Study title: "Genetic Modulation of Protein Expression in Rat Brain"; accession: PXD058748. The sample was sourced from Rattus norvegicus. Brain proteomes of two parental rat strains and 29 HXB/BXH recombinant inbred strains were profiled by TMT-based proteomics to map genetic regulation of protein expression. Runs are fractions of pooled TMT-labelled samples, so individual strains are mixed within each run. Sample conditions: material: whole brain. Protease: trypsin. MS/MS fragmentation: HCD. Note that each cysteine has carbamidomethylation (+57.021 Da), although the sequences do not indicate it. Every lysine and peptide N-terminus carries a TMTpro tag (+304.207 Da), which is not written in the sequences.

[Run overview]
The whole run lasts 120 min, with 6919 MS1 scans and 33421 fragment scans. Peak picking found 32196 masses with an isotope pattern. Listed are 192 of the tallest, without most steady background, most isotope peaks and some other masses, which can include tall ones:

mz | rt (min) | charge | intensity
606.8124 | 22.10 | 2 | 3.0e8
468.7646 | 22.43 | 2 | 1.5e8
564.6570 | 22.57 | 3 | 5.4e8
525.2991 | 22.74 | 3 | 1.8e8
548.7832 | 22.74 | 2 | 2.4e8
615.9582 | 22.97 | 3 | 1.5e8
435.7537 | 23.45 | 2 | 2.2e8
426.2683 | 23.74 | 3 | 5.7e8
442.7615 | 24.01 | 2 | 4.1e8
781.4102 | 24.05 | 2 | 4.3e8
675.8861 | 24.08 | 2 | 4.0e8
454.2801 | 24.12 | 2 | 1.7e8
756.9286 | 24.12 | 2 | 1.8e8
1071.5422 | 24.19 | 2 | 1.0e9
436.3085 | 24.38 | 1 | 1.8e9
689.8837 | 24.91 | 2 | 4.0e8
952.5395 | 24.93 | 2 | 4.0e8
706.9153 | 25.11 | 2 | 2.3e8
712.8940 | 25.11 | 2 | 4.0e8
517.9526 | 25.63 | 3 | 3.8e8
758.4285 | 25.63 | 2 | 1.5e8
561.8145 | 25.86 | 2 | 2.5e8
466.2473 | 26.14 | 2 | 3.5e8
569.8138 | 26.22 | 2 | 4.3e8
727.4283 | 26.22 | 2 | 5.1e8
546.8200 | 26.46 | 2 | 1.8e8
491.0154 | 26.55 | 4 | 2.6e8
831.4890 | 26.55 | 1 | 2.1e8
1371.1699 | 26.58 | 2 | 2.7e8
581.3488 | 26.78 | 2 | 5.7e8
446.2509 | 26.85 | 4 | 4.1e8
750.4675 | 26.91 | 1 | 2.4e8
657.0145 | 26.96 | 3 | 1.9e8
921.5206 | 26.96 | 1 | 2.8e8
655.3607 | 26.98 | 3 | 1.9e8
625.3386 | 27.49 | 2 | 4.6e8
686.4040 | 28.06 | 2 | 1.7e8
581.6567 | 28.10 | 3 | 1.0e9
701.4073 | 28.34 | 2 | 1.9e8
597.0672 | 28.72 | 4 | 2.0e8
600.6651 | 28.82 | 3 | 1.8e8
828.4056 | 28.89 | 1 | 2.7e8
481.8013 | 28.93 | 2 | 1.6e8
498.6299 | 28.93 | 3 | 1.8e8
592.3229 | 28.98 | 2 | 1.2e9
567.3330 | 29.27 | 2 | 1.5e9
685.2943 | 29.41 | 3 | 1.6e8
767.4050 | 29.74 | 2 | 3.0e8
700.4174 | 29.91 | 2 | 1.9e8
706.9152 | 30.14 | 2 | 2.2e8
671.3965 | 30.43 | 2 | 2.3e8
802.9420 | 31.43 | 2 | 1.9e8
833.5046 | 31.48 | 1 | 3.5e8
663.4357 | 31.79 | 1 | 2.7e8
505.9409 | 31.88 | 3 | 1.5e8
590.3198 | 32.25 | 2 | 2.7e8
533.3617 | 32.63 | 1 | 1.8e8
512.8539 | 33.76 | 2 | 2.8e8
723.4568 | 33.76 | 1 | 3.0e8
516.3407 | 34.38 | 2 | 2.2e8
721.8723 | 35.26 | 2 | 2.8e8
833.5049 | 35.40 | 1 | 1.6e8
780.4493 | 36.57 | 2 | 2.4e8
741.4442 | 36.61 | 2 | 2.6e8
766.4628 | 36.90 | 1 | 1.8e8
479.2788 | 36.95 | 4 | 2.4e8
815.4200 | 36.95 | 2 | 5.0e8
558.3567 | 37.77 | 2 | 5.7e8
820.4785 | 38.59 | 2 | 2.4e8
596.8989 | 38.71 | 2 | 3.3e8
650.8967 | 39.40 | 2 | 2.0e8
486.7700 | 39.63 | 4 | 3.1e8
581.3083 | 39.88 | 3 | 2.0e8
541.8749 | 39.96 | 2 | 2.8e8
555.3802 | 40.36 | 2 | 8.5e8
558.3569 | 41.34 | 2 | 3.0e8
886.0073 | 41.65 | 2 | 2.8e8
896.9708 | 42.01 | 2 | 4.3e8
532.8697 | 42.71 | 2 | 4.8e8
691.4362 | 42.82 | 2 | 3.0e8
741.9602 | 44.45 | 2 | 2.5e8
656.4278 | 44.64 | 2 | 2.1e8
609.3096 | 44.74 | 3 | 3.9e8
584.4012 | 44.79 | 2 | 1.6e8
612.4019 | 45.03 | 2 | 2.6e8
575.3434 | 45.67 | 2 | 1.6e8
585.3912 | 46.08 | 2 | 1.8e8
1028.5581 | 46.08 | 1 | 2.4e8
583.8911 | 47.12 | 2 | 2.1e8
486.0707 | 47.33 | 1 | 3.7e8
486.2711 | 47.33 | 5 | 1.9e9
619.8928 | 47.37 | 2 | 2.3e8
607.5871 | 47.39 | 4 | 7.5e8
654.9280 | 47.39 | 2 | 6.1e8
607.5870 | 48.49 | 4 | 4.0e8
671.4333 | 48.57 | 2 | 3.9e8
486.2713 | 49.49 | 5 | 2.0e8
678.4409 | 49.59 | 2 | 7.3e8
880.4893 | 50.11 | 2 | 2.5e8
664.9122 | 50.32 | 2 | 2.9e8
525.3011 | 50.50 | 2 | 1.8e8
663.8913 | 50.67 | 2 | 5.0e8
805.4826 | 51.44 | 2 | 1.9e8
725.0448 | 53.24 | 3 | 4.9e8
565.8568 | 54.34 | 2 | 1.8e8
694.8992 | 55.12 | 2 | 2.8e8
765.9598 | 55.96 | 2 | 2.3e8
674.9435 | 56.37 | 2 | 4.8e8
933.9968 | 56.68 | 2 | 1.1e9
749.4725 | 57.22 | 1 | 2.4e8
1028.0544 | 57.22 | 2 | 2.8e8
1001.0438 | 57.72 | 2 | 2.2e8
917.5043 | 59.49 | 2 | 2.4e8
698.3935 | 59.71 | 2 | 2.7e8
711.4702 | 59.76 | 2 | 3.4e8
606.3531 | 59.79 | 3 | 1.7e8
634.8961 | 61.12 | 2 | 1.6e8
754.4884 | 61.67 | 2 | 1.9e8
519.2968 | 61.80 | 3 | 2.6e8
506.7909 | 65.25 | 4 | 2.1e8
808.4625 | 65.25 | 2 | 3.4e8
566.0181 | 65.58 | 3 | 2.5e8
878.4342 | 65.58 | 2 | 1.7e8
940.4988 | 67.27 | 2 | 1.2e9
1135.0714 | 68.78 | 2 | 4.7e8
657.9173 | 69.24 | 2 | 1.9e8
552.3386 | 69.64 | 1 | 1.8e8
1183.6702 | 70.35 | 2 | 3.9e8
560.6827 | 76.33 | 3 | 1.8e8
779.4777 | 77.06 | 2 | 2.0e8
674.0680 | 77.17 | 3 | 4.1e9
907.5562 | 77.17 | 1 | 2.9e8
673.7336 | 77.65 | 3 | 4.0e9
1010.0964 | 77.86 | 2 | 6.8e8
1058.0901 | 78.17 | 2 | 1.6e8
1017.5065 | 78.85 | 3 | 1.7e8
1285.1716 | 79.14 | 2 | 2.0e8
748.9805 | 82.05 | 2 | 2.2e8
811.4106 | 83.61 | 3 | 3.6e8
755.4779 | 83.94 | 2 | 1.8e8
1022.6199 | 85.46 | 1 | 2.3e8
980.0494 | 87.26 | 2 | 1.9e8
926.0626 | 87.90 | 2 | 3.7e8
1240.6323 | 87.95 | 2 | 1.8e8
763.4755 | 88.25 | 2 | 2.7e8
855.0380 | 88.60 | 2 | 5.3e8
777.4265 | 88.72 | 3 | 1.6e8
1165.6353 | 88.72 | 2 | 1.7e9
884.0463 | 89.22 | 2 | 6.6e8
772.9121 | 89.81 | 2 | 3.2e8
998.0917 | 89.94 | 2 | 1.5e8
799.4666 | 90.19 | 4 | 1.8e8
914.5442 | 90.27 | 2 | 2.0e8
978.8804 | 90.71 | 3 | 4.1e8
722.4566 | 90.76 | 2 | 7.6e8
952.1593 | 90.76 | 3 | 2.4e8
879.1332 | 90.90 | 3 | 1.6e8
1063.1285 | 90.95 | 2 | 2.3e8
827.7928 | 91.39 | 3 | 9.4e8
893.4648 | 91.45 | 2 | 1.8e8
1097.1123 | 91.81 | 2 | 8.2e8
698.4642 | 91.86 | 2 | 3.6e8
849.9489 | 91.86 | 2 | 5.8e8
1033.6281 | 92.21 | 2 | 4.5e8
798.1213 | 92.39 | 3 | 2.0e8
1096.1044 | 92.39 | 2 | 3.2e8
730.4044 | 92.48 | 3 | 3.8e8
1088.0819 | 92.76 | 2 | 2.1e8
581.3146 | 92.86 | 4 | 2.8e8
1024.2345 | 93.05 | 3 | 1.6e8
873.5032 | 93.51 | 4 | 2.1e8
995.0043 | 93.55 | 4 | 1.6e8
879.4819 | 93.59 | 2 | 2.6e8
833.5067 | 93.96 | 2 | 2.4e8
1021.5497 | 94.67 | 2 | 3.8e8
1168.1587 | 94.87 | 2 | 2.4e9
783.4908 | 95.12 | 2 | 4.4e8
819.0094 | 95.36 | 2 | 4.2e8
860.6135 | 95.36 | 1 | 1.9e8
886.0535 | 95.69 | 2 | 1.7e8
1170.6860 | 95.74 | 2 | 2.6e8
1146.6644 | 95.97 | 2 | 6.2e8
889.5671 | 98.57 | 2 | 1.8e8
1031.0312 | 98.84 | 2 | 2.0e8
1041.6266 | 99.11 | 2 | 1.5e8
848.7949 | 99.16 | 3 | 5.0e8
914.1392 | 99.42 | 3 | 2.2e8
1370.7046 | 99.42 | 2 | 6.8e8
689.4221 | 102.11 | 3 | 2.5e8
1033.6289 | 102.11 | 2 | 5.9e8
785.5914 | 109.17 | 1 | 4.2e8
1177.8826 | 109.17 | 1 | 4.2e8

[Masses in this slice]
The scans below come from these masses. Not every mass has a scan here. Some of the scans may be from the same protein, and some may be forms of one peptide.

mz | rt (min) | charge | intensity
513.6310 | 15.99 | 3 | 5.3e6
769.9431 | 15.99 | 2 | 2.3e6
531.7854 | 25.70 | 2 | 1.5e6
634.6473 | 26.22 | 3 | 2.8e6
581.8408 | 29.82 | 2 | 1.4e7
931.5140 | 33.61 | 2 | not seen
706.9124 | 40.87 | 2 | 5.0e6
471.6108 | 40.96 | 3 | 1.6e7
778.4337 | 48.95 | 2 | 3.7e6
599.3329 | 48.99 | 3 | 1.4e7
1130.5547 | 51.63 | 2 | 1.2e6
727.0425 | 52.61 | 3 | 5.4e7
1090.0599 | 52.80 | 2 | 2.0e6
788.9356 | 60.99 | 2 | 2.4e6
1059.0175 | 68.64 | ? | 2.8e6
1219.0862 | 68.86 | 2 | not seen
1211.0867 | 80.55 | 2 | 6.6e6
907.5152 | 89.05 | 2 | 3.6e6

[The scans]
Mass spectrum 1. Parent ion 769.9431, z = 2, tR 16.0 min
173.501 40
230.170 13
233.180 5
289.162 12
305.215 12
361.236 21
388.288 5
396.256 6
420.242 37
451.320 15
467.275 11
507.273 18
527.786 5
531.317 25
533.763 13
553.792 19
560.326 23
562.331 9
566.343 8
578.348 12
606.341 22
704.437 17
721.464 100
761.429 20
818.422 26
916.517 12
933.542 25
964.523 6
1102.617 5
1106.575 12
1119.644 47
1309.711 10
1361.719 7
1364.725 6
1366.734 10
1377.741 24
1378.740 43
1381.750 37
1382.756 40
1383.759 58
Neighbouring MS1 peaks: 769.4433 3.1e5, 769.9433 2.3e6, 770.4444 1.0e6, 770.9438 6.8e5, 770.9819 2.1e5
Ranking:
1. DSVPDNRK - good
Marked peaks: tag ion 305.215, b1 420.242, y1 451.320, y5++ 467.275, b2 507.273, y7++ 560.326, a3 578.348, b3 606.341, y3-NH3 704.437, y3 721.464, parent-NH3++ 761.429, b5 818.422, y5-NH3 916.517, y5 933.542, y7-NH3 1102.617, y7 1119.644

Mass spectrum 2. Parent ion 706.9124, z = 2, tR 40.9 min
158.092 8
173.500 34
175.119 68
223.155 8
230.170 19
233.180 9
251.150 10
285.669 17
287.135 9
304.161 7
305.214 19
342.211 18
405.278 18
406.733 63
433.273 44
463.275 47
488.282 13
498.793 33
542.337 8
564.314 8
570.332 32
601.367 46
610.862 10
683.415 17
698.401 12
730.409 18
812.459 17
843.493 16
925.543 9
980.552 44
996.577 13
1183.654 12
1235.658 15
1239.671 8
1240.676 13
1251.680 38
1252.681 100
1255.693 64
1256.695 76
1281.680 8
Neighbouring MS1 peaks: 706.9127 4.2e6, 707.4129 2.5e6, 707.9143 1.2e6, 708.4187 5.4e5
Ranking:
1. QHIELALER - firm
Marked peaks: y1-NH3 158.092, y1 175.119, internal HI-CO 223.155, internal HI 251.150, y2-NH3 287.135, y2 304.161, tag ion 305.214, a1 405.278, b4++ 406.733, b1 433.273, b5++ 463.275, y4 488.282, b6++ 498.793, a2 542.337, b2 570.332, y5 601.367, b3 683.415, parent-NH3++ 698.401, y6 730.409, b4 812.459, y7 843.493, b5 925.543, y8 980.552, b6 996.577

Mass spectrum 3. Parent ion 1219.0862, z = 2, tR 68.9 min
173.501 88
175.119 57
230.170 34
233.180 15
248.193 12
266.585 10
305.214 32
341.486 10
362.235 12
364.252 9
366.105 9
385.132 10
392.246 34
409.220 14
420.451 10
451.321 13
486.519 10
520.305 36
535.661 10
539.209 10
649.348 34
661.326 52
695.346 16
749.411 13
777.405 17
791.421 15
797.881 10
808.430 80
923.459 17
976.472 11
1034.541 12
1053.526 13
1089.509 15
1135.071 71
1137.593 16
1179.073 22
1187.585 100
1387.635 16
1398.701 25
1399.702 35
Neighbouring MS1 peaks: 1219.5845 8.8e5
Ranking:
1. SQEQM(ox)DNFTLDINTAYAR - firm
Marked peaks: y1 175.119, tag ion 305.214, a1 364.252, b1 392.246, y3 409.220, b2 520.305, b3 649.348, y6 695.346, a4 749.411, b4 777.405, y7 808.430, y8 923.459, b7-CH4SO 1089.509, y10 1137.593, y12 1398.701, y12 13C 1399.702

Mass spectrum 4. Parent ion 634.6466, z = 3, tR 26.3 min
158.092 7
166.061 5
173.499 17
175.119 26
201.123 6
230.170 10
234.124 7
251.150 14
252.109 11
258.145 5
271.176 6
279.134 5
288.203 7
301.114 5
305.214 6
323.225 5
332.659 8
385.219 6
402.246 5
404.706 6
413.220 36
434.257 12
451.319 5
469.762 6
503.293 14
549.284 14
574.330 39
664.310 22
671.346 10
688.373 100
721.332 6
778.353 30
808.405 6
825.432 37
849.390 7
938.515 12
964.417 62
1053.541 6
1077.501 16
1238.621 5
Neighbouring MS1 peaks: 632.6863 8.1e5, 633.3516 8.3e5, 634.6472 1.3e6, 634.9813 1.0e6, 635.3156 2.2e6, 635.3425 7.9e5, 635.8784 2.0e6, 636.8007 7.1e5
Ranking:
1. EDDGGADLHNATNLR - firm
Marked peaks: y1-NH3 158.092, y1 175.119, internal LH 251.150, internal HN 252.109, y2-NH3 271.176, y2 288.203, internal DGGA 301.114, tag ion 305.214, y3-NH3 385.219, y3 402.246, y7-NH3++ 404.706, y7++ 413.220, b1 434.257, y8++ 469.762, y4 503.293, b2 549.284, y5 574.330, b3 664.310, y6-NH3 671.346, y6 688.373, b4 721.332, b5 778.353, y7-NH3 808.405, y7 825.432, b6 849.390, y8 938.515, b7 964.417, y9 1053.541, b8 1077.501, y12 1238.621

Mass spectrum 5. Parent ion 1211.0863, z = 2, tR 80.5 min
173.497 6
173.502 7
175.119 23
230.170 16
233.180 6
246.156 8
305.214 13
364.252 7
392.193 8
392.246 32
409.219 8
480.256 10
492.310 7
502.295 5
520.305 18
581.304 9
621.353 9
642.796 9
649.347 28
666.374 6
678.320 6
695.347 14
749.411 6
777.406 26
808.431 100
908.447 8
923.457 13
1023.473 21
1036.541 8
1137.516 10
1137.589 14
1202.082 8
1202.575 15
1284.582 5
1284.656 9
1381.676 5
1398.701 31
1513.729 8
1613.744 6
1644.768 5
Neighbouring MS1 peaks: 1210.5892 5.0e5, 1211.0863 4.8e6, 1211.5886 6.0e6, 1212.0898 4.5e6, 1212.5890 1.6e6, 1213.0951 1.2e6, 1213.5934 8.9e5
Against scan 3, the neutral mass is about 16.00 Da lighter. The peaks in common include that scan's b4, y1, y3, y6, y7, y8, y10 and y12.
Ranking:
1. SQEQMDNFTLDINTAYAR - firm
Marked peaks: y1 175.119, y2 246.156, tag ion 305.214, a1 364.252, y3-NH3 392.193, b1 392.246, y3 409.219, y4 480.256, a2 492.310, b2-H2O 502.295, b2 520.305, y5 581.304, a3 621.353, b3 649.347, y6-NH3 678.320, y6 695.347, a4 749.411, b4 777.406, y7 808.431, b5 908.447, y8 923.457, b6 1023.473, y9 1036.541, b7 1137.516, y10 1137.589, parent-H2O++ 1202.082, parent-NH3++ 1202.575, b8 1284.582, y11 1284.656, y12-NH3 1381.676, y12 1398.701, y13 1513.729, b11 1613.744, y14 1644.768

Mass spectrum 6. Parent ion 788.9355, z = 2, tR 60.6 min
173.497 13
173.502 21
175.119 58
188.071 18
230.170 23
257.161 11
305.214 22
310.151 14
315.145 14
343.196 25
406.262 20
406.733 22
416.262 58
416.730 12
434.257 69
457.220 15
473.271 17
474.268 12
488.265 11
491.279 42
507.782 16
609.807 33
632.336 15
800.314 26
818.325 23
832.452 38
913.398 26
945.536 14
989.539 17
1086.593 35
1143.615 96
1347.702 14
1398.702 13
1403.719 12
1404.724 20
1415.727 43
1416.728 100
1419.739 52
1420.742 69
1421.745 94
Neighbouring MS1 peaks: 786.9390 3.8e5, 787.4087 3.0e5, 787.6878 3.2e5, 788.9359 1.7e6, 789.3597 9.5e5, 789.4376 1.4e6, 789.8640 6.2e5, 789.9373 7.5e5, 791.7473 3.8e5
Ranking:
1. EGPPFISEAAVR - firm
Marked peaks: y1 175.119, y2-NH3 257.161, tag ion 305.214, a1 406.262, y4 416.262, b1 434.257, b2-H2O 473.271, b2 491.279, y6 632.336, b5 832.452, b6 945.536, y9 989.539, y10 1086.593, y11 1143.615

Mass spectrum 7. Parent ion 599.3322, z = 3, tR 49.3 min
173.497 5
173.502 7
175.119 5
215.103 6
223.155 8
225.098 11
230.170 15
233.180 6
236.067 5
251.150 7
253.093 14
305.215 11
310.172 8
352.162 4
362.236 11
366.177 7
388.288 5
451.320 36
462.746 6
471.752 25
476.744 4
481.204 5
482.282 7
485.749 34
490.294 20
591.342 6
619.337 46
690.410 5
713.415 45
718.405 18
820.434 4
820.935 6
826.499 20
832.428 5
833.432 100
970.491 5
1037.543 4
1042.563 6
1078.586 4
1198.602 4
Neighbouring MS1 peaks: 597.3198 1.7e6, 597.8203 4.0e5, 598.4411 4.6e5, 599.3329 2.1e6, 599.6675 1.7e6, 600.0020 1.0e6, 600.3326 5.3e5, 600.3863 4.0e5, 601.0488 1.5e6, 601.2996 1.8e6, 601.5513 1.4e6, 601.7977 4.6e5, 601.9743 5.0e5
Ranking:
1. GQEVDHLDFK - firm
Marked peaks: internal VD 215.103, internal HL-CO 223.155, internal DH-CO 225.098, internal HL 251.150, internal DH 253.093, tag ion 305.215, internal VDH 352.162, b1 362.236, internal DHL 366.177, y1 451.320, b6-H2O++ 476.744, internal EVDH 481.204, y5++ 482.282, b6++ 485.749, b2 490.294, a3 591.342, b3 619.337, a4 690.410, y3 713.415, b4 718.405, y4 826.499, b5 833.432, b6 970.491, y6 1078.586, b8 1198.602

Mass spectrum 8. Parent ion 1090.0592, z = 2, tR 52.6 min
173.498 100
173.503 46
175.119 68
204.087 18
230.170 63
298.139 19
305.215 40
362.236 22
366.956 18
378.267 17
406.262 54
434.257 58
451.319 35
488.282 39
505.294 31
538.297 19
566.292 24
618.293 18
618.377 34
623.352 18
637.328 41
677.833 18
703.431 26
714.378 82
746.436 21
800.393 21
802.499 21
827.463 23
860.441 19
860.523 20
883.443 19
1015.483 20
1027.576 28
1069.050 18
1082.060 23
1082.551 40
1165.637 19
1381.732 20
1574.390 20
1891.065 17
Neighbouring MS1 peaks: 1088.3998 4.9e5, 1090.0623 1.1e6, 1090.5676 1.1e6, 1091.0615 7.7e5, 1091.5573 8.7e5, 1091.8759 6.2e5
Ranking:
1. TCAYTNHTVLPEALER - firm
Marked peaks: y1 175.119, internal PEA 298.139, tag ion 305.215, a1 378.267, b1 406.262, y4 488.282, a2 538.297, b2 566.292, b8-H2O++ 618.293, b3 637.328, y6 714.378, b4 800.393, y7 827.463, b6 1015.483, y9 1027.576

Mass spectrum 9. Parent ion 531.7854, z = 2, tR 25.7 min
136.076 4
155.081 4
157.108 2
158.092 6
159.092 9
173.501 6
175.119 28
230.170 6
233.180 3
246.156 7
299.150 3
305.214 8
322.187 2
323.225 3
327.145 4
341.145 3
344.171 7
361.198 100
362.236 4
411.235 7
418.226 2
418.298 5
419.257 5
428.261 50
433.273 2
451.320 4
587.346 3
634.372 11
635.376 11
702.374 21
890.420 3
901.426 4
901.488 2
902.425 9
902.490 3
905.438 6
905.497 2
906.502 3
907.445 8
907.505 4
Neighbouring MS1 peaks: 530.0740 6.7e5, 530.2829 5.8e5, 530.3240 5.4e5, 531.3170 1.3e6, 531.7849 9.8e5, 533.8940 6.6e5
Ranking:
1. GGPADWR - fair
Marked peaks: internal GP 155.081, y1-H2O 157.108, y1-NH3 158.092, W immonium 159.092, y1 175.119, tag ion 305.214, internal GPAD 341.145, y2-NH3 344.171, y2 361.198, b1 362.236, b2 419.257, b4 587.346, b5 702.374

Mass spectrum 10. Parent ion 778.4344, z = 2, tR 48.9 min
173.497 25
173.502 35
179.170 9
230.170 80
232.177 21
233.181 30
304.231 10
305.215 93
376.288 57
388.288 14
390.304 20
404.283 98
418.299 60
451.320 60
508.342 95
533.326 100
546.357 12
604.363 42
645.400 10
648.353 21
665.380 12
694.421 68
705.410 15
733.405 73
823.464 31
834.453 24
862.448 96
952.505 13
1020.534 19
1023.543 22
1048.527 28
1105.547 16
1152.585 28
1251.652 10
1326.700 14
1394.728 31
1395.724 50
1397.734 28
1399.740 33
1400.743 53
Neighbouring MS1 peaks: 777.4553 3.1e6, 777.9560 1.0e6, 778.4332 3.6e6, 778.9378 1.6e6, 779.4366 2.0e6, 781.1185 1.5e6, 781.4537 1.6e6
Ranking:
1. VEAEEWGK - firm
Marked peaks: tag ion 305.215, a1 376.288, b1 404.283, y1 451.320, y2 508.342, b2 533.326, b3 604.363, y3 694.421, a4 705.410, b4 733.405, y4 823.464, a5 834.453, b5 862.448, y5 952.505, a6 1020.534, y6 1023.543, b6 1048.527, b7 1105.547, y7 1152.585

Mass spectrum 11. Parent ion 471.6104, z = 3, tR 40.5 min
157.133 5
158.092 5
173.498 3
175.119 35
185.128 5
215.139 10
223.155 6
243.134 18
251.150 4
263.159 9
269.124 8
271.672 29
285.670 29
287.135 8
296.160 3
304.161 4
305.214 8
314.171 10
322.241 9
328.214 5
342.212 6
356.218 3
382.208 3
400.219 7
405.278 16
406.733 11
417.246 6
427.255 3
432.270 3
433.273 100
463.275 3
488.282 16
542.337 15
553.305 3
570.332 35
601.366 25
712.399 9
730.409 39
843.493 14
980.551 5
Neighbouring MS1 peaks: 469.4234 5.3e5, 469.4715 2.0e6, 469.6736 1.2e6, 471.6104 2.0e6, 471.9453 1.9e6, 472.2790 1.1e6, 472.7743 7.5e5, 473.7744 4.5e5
The same neutral mass as scan 2, at another charge and at about the same time. Shared peaks include that scan's b5++, y1, y2, y4, y5, y6, y7 and y8.
Ranking:
1. QHIELALER - firm
Marked peaks: internal LA-CO 157.133, y1-NH3 158.092, y1 175.119, internal LA 185.128, internal IE-CO 215.139, internal HI-CO 223.155, internal IE 243.134, internal HI 251.150, b2++ 285.670, y2-NH3 287.135, internal ELA-H2O 296.160, y2 304.161, tag ion 305.214, internal ELA 314.171, b3++ 342.212, internal IEL 356.218, y3-NH3 400.219, a1 405.278, b4++ 406.733, y3 417.246, internal IELA 427.255, b1 433.273, b5++ 463.275, y4 488.282, a2 542.337, b2-NH3 553.305, b2 570.332, y5 601.366, y6-H2O 712.399, y6 730.409, y7 843.493, y8 980.551

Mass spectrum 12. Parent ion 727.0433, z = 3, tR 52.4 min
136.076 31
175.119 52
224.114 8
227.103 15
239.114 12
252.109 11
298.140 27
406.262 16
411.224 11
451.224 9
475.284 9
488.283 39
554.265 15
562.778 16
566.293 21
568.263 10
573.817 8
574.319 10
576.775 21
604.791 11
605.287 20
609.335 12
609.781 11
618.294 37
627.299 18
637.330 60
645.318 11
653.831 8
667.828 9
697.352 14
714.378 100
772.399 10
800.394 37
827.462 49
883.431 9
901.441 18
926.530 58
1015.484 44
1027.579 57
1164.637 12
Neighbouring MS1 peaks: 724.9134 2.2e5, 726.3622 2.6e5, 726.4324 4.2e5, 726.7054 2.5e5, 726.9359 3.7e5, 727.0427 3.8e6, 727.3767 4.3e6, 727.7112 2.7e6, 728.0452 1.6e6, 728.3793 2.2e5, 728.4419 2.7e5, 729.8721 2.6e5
The same neutral mass as scan 8, in a different charge state and at about the same time. The peaks in common include that scan's b3, b4, b6, y1, y4, y6, y7 and y9.
Ranking:
1. TCAYTNHTVLPEALER - firm
Marked peaks: Y immonium 136.076, y1 175.119, internal NH-CO 224.114, internal PE 227.103, internal HT 239.114, internal NH 252.109, internal PEA 298.140, b1 406.262, internal LPEA 411.224, y4 488.283, b2 566.293, b7-NH3++ 568.263, y10-H2O++ 573.817, y10-H2O++ 13C 574.319, b7++ 576.775, a3 609.335, b8-H2O++ 618.294, b8++ 627.299, b3 637.330, b9-H2O++ 667.828, y6-NH3 697.352, y6 714.378, a4 772.399, b4 800.394, y7 827.462, b5-H2O 883.431, b5 901.441, y8 926.530, b6 1015.484, y9 1027.579, y10 1164.637

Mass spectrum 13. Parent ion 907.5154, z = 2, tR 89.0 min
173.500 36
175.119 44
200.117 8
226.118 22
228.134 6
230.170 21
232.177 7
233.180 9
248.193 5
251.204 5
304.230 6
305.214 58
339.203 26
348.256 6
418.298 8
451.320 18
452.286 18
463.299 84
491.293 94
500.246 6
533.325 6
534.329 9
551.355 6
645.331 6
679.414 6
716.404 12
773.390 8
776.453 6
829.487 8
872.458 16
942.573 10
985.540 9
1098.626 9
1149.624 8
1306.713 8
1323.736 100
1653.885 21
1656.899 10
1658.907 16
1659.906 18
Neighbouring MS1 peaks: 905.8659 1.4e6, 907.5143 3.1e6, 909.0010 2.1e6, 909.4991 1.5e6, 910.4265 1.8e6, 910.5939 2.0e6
Ranking:
1. WPQLIVQQNLDR - firm
Marked peaks: y1 175.119, internal PQ 226.118, internal VQ 228.134, tag ion 305.214, internal PQL 339.203, internal PQLI 452.286, a1 463.299, b1 491.293, y4-NH3 500.246, internal PQLIV 551.355, y5 645.331, internal PQLIVQ 679.414, b3 716.404, y6 773.390, b4 829.487, y7 872.458, b5 942.573, y8 985.540, y9 1098.626, y11-NH3 1306.713, y11 1323.736

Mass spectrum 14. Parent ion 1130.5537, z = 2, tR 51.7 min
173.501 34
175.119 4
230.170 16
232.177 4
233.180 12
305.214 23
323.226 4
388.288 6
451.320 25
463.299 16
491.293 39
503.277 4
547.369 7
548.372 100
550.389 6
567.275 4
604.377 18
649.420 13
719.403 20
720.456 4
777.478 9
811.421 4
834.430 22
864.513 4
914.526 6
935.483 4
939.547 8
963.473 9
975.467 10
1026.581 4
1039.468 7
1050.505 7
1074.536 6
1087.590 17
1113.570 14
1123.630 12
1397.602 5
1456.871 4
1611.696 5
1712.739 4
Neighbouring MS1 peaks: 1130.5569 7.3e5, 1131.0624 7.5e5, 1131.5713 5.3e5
Ranking:
1. WIDDESCGESGATPK - firm
Marked peaks: tag ion 305.214, y1 451.320, a1 463.299, b1 491.293, y2 548.372, b2 604.377, y3 649.420, b3 719.403, y4 720.456, y5 777.478, b4 834.430, y6 864.513, a5 935.483, b5 963.473, b6 1050.505, b12 1611.696, b13 1712.739
Probable second peptide in the scan: M(ox)DATANDVPSPYEVK, 2+, precursor 1131.08. Ions: y2 550.389, b2 567.275, y5 939.547, y6 1026.581, b7 1039.468, y7 1123.630

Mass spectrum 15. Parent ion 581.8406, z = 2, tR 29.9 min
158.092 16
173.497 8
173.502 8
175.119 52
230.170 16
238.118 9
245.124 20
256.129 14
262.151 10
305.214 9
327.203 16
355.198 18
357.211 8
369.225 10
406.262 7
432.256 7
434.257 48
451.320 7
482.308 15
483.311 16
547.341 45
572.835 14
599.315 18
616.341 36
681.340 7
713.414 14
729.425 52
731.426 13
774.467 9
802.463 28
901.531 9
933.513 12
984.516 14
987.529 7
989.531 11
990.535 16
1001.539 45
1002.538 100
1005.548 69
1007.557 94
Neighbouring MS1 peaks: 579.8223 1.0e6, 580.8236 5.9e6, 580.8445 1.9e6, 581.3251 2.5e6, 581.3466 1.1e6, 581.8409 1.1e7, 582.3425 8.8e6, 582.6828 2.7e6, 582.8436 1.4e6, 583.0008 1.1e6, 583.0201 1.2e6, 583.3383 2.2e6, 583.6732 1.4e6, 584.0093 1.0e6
Ranking:
1. ELPSAVSR - firm
Marked peaks: y1-NH3 158.092, y1 175.119, internal PSA-H2O 238.118, y2-NH3 245.124, internal PSA 256.129, y2 262.151, tag ion 305.214, internal PSAV 355.198, a1 406.262, y4 432.256, b1 434.257, b2 547.341, parent-H2O++ 572.835, y6-NH3 599.315, y6 616.341, b4-H2O 713.414, y7 729.425, b4 731.426, a5 774.467, b5 802.463, b6 901.531

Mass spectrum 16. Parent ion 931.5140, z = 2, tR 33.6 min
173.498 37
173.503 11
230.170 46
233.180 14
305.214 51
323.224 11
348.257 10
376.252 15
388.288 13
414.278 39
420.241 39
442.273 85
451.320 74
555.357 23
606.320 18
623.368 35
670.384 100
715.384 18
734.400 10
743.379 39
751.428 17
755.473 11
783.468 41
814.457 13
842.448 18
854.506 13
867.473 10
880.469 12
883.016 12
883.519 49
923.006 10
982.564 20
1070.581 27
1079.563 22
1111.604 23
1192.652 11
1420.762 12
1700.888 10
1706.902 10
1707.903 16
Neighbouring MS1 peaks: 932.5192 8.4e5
Ranking:
1. HLDIAQEQGDK - firm
Marked peaks: tag ion 305.214, a1 414.278, b1 442.273, y1 451.320, b2 555.357, y3 623.368, b3 670.384, y4-NH3 734.400, y4 751.428, a4 755.473, b4 783.468, b5 854.506, y5 880.469, parent-NH3++ 923.006, b6 982.564, y7 1079.563, b7 1111.604, y8 1192.652, y10 1420.762

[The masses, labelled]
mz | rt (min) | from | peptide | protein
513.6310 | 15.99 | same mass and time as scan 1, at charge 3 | DSVPDNRK | RNA transcription, translation and transport factor protein (A6KKK8)
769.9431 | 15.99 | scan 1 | DSVPDNRK | RNA transcription, translation and transport factor protein (A6KKK8)
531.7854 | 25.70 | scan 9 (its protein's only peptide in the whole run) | GGPADWR (uncertain) | Mpv17l, if the peptide is right (rests on one peptide)
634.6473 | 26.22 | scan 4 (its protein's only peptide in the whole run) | EDDGGADLHNATNLR | Uncharacterized protein KIAA0930 homolog (Q4G008) (rests on one peptide)
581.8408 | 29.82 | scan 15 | ELPSAVSR | Dnm1l
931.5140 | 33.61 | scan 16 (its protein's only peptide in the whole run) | HLDIAQEQGDK | Gpsm1 (rests on one peptide)
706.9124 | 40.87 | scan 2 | QHIELALER | Immt
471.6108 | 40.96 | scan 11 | QHIELALER | Immt
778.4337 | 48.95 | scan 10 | VEAEEWGK | Dnm1l
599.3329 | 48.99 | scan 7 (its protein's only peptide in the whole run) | GQEVDHLDFK | Rasgrf1 (rests on one peptide)
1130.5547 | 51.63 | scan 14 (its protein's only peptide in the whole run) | WIDDESCGESGATPK | Amz2 (rests on one peptide)
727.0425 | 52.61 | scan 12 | TCAYTNHTVLPEALER | Pygm (or a close relative)
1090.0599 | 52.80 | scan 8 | TCAYTNHTVLPEALER | Pygm (or a close relative)
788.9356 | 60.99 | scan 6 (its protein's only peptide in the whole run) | EGPPFISEAAVR | Emc6 (rests on one peptide)
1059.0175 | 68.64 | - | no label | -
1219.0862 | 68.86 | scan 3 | SQEQM(ox)DNFTLDINTAYAR | Immt
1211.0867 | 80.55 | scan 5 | SQEQMDNFTLDINTAYAR | Immt
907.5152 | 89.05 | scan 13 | WPQLIVQQNLDR | Pcdh9

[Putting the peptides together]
- Scans 2, 3, 5 and 11: 2 peptides of MICOS complex subunit Mic60 (Immt, Q3KR86). These scans cover residues 380-388 and 480-497 of its 609 residues.
- Scans 10 and 15: 2 peptides of Dynamin-1-like protein (Dnm1l, O35303). These scans cover residues 98-105 and 536-543 of its 755 residues.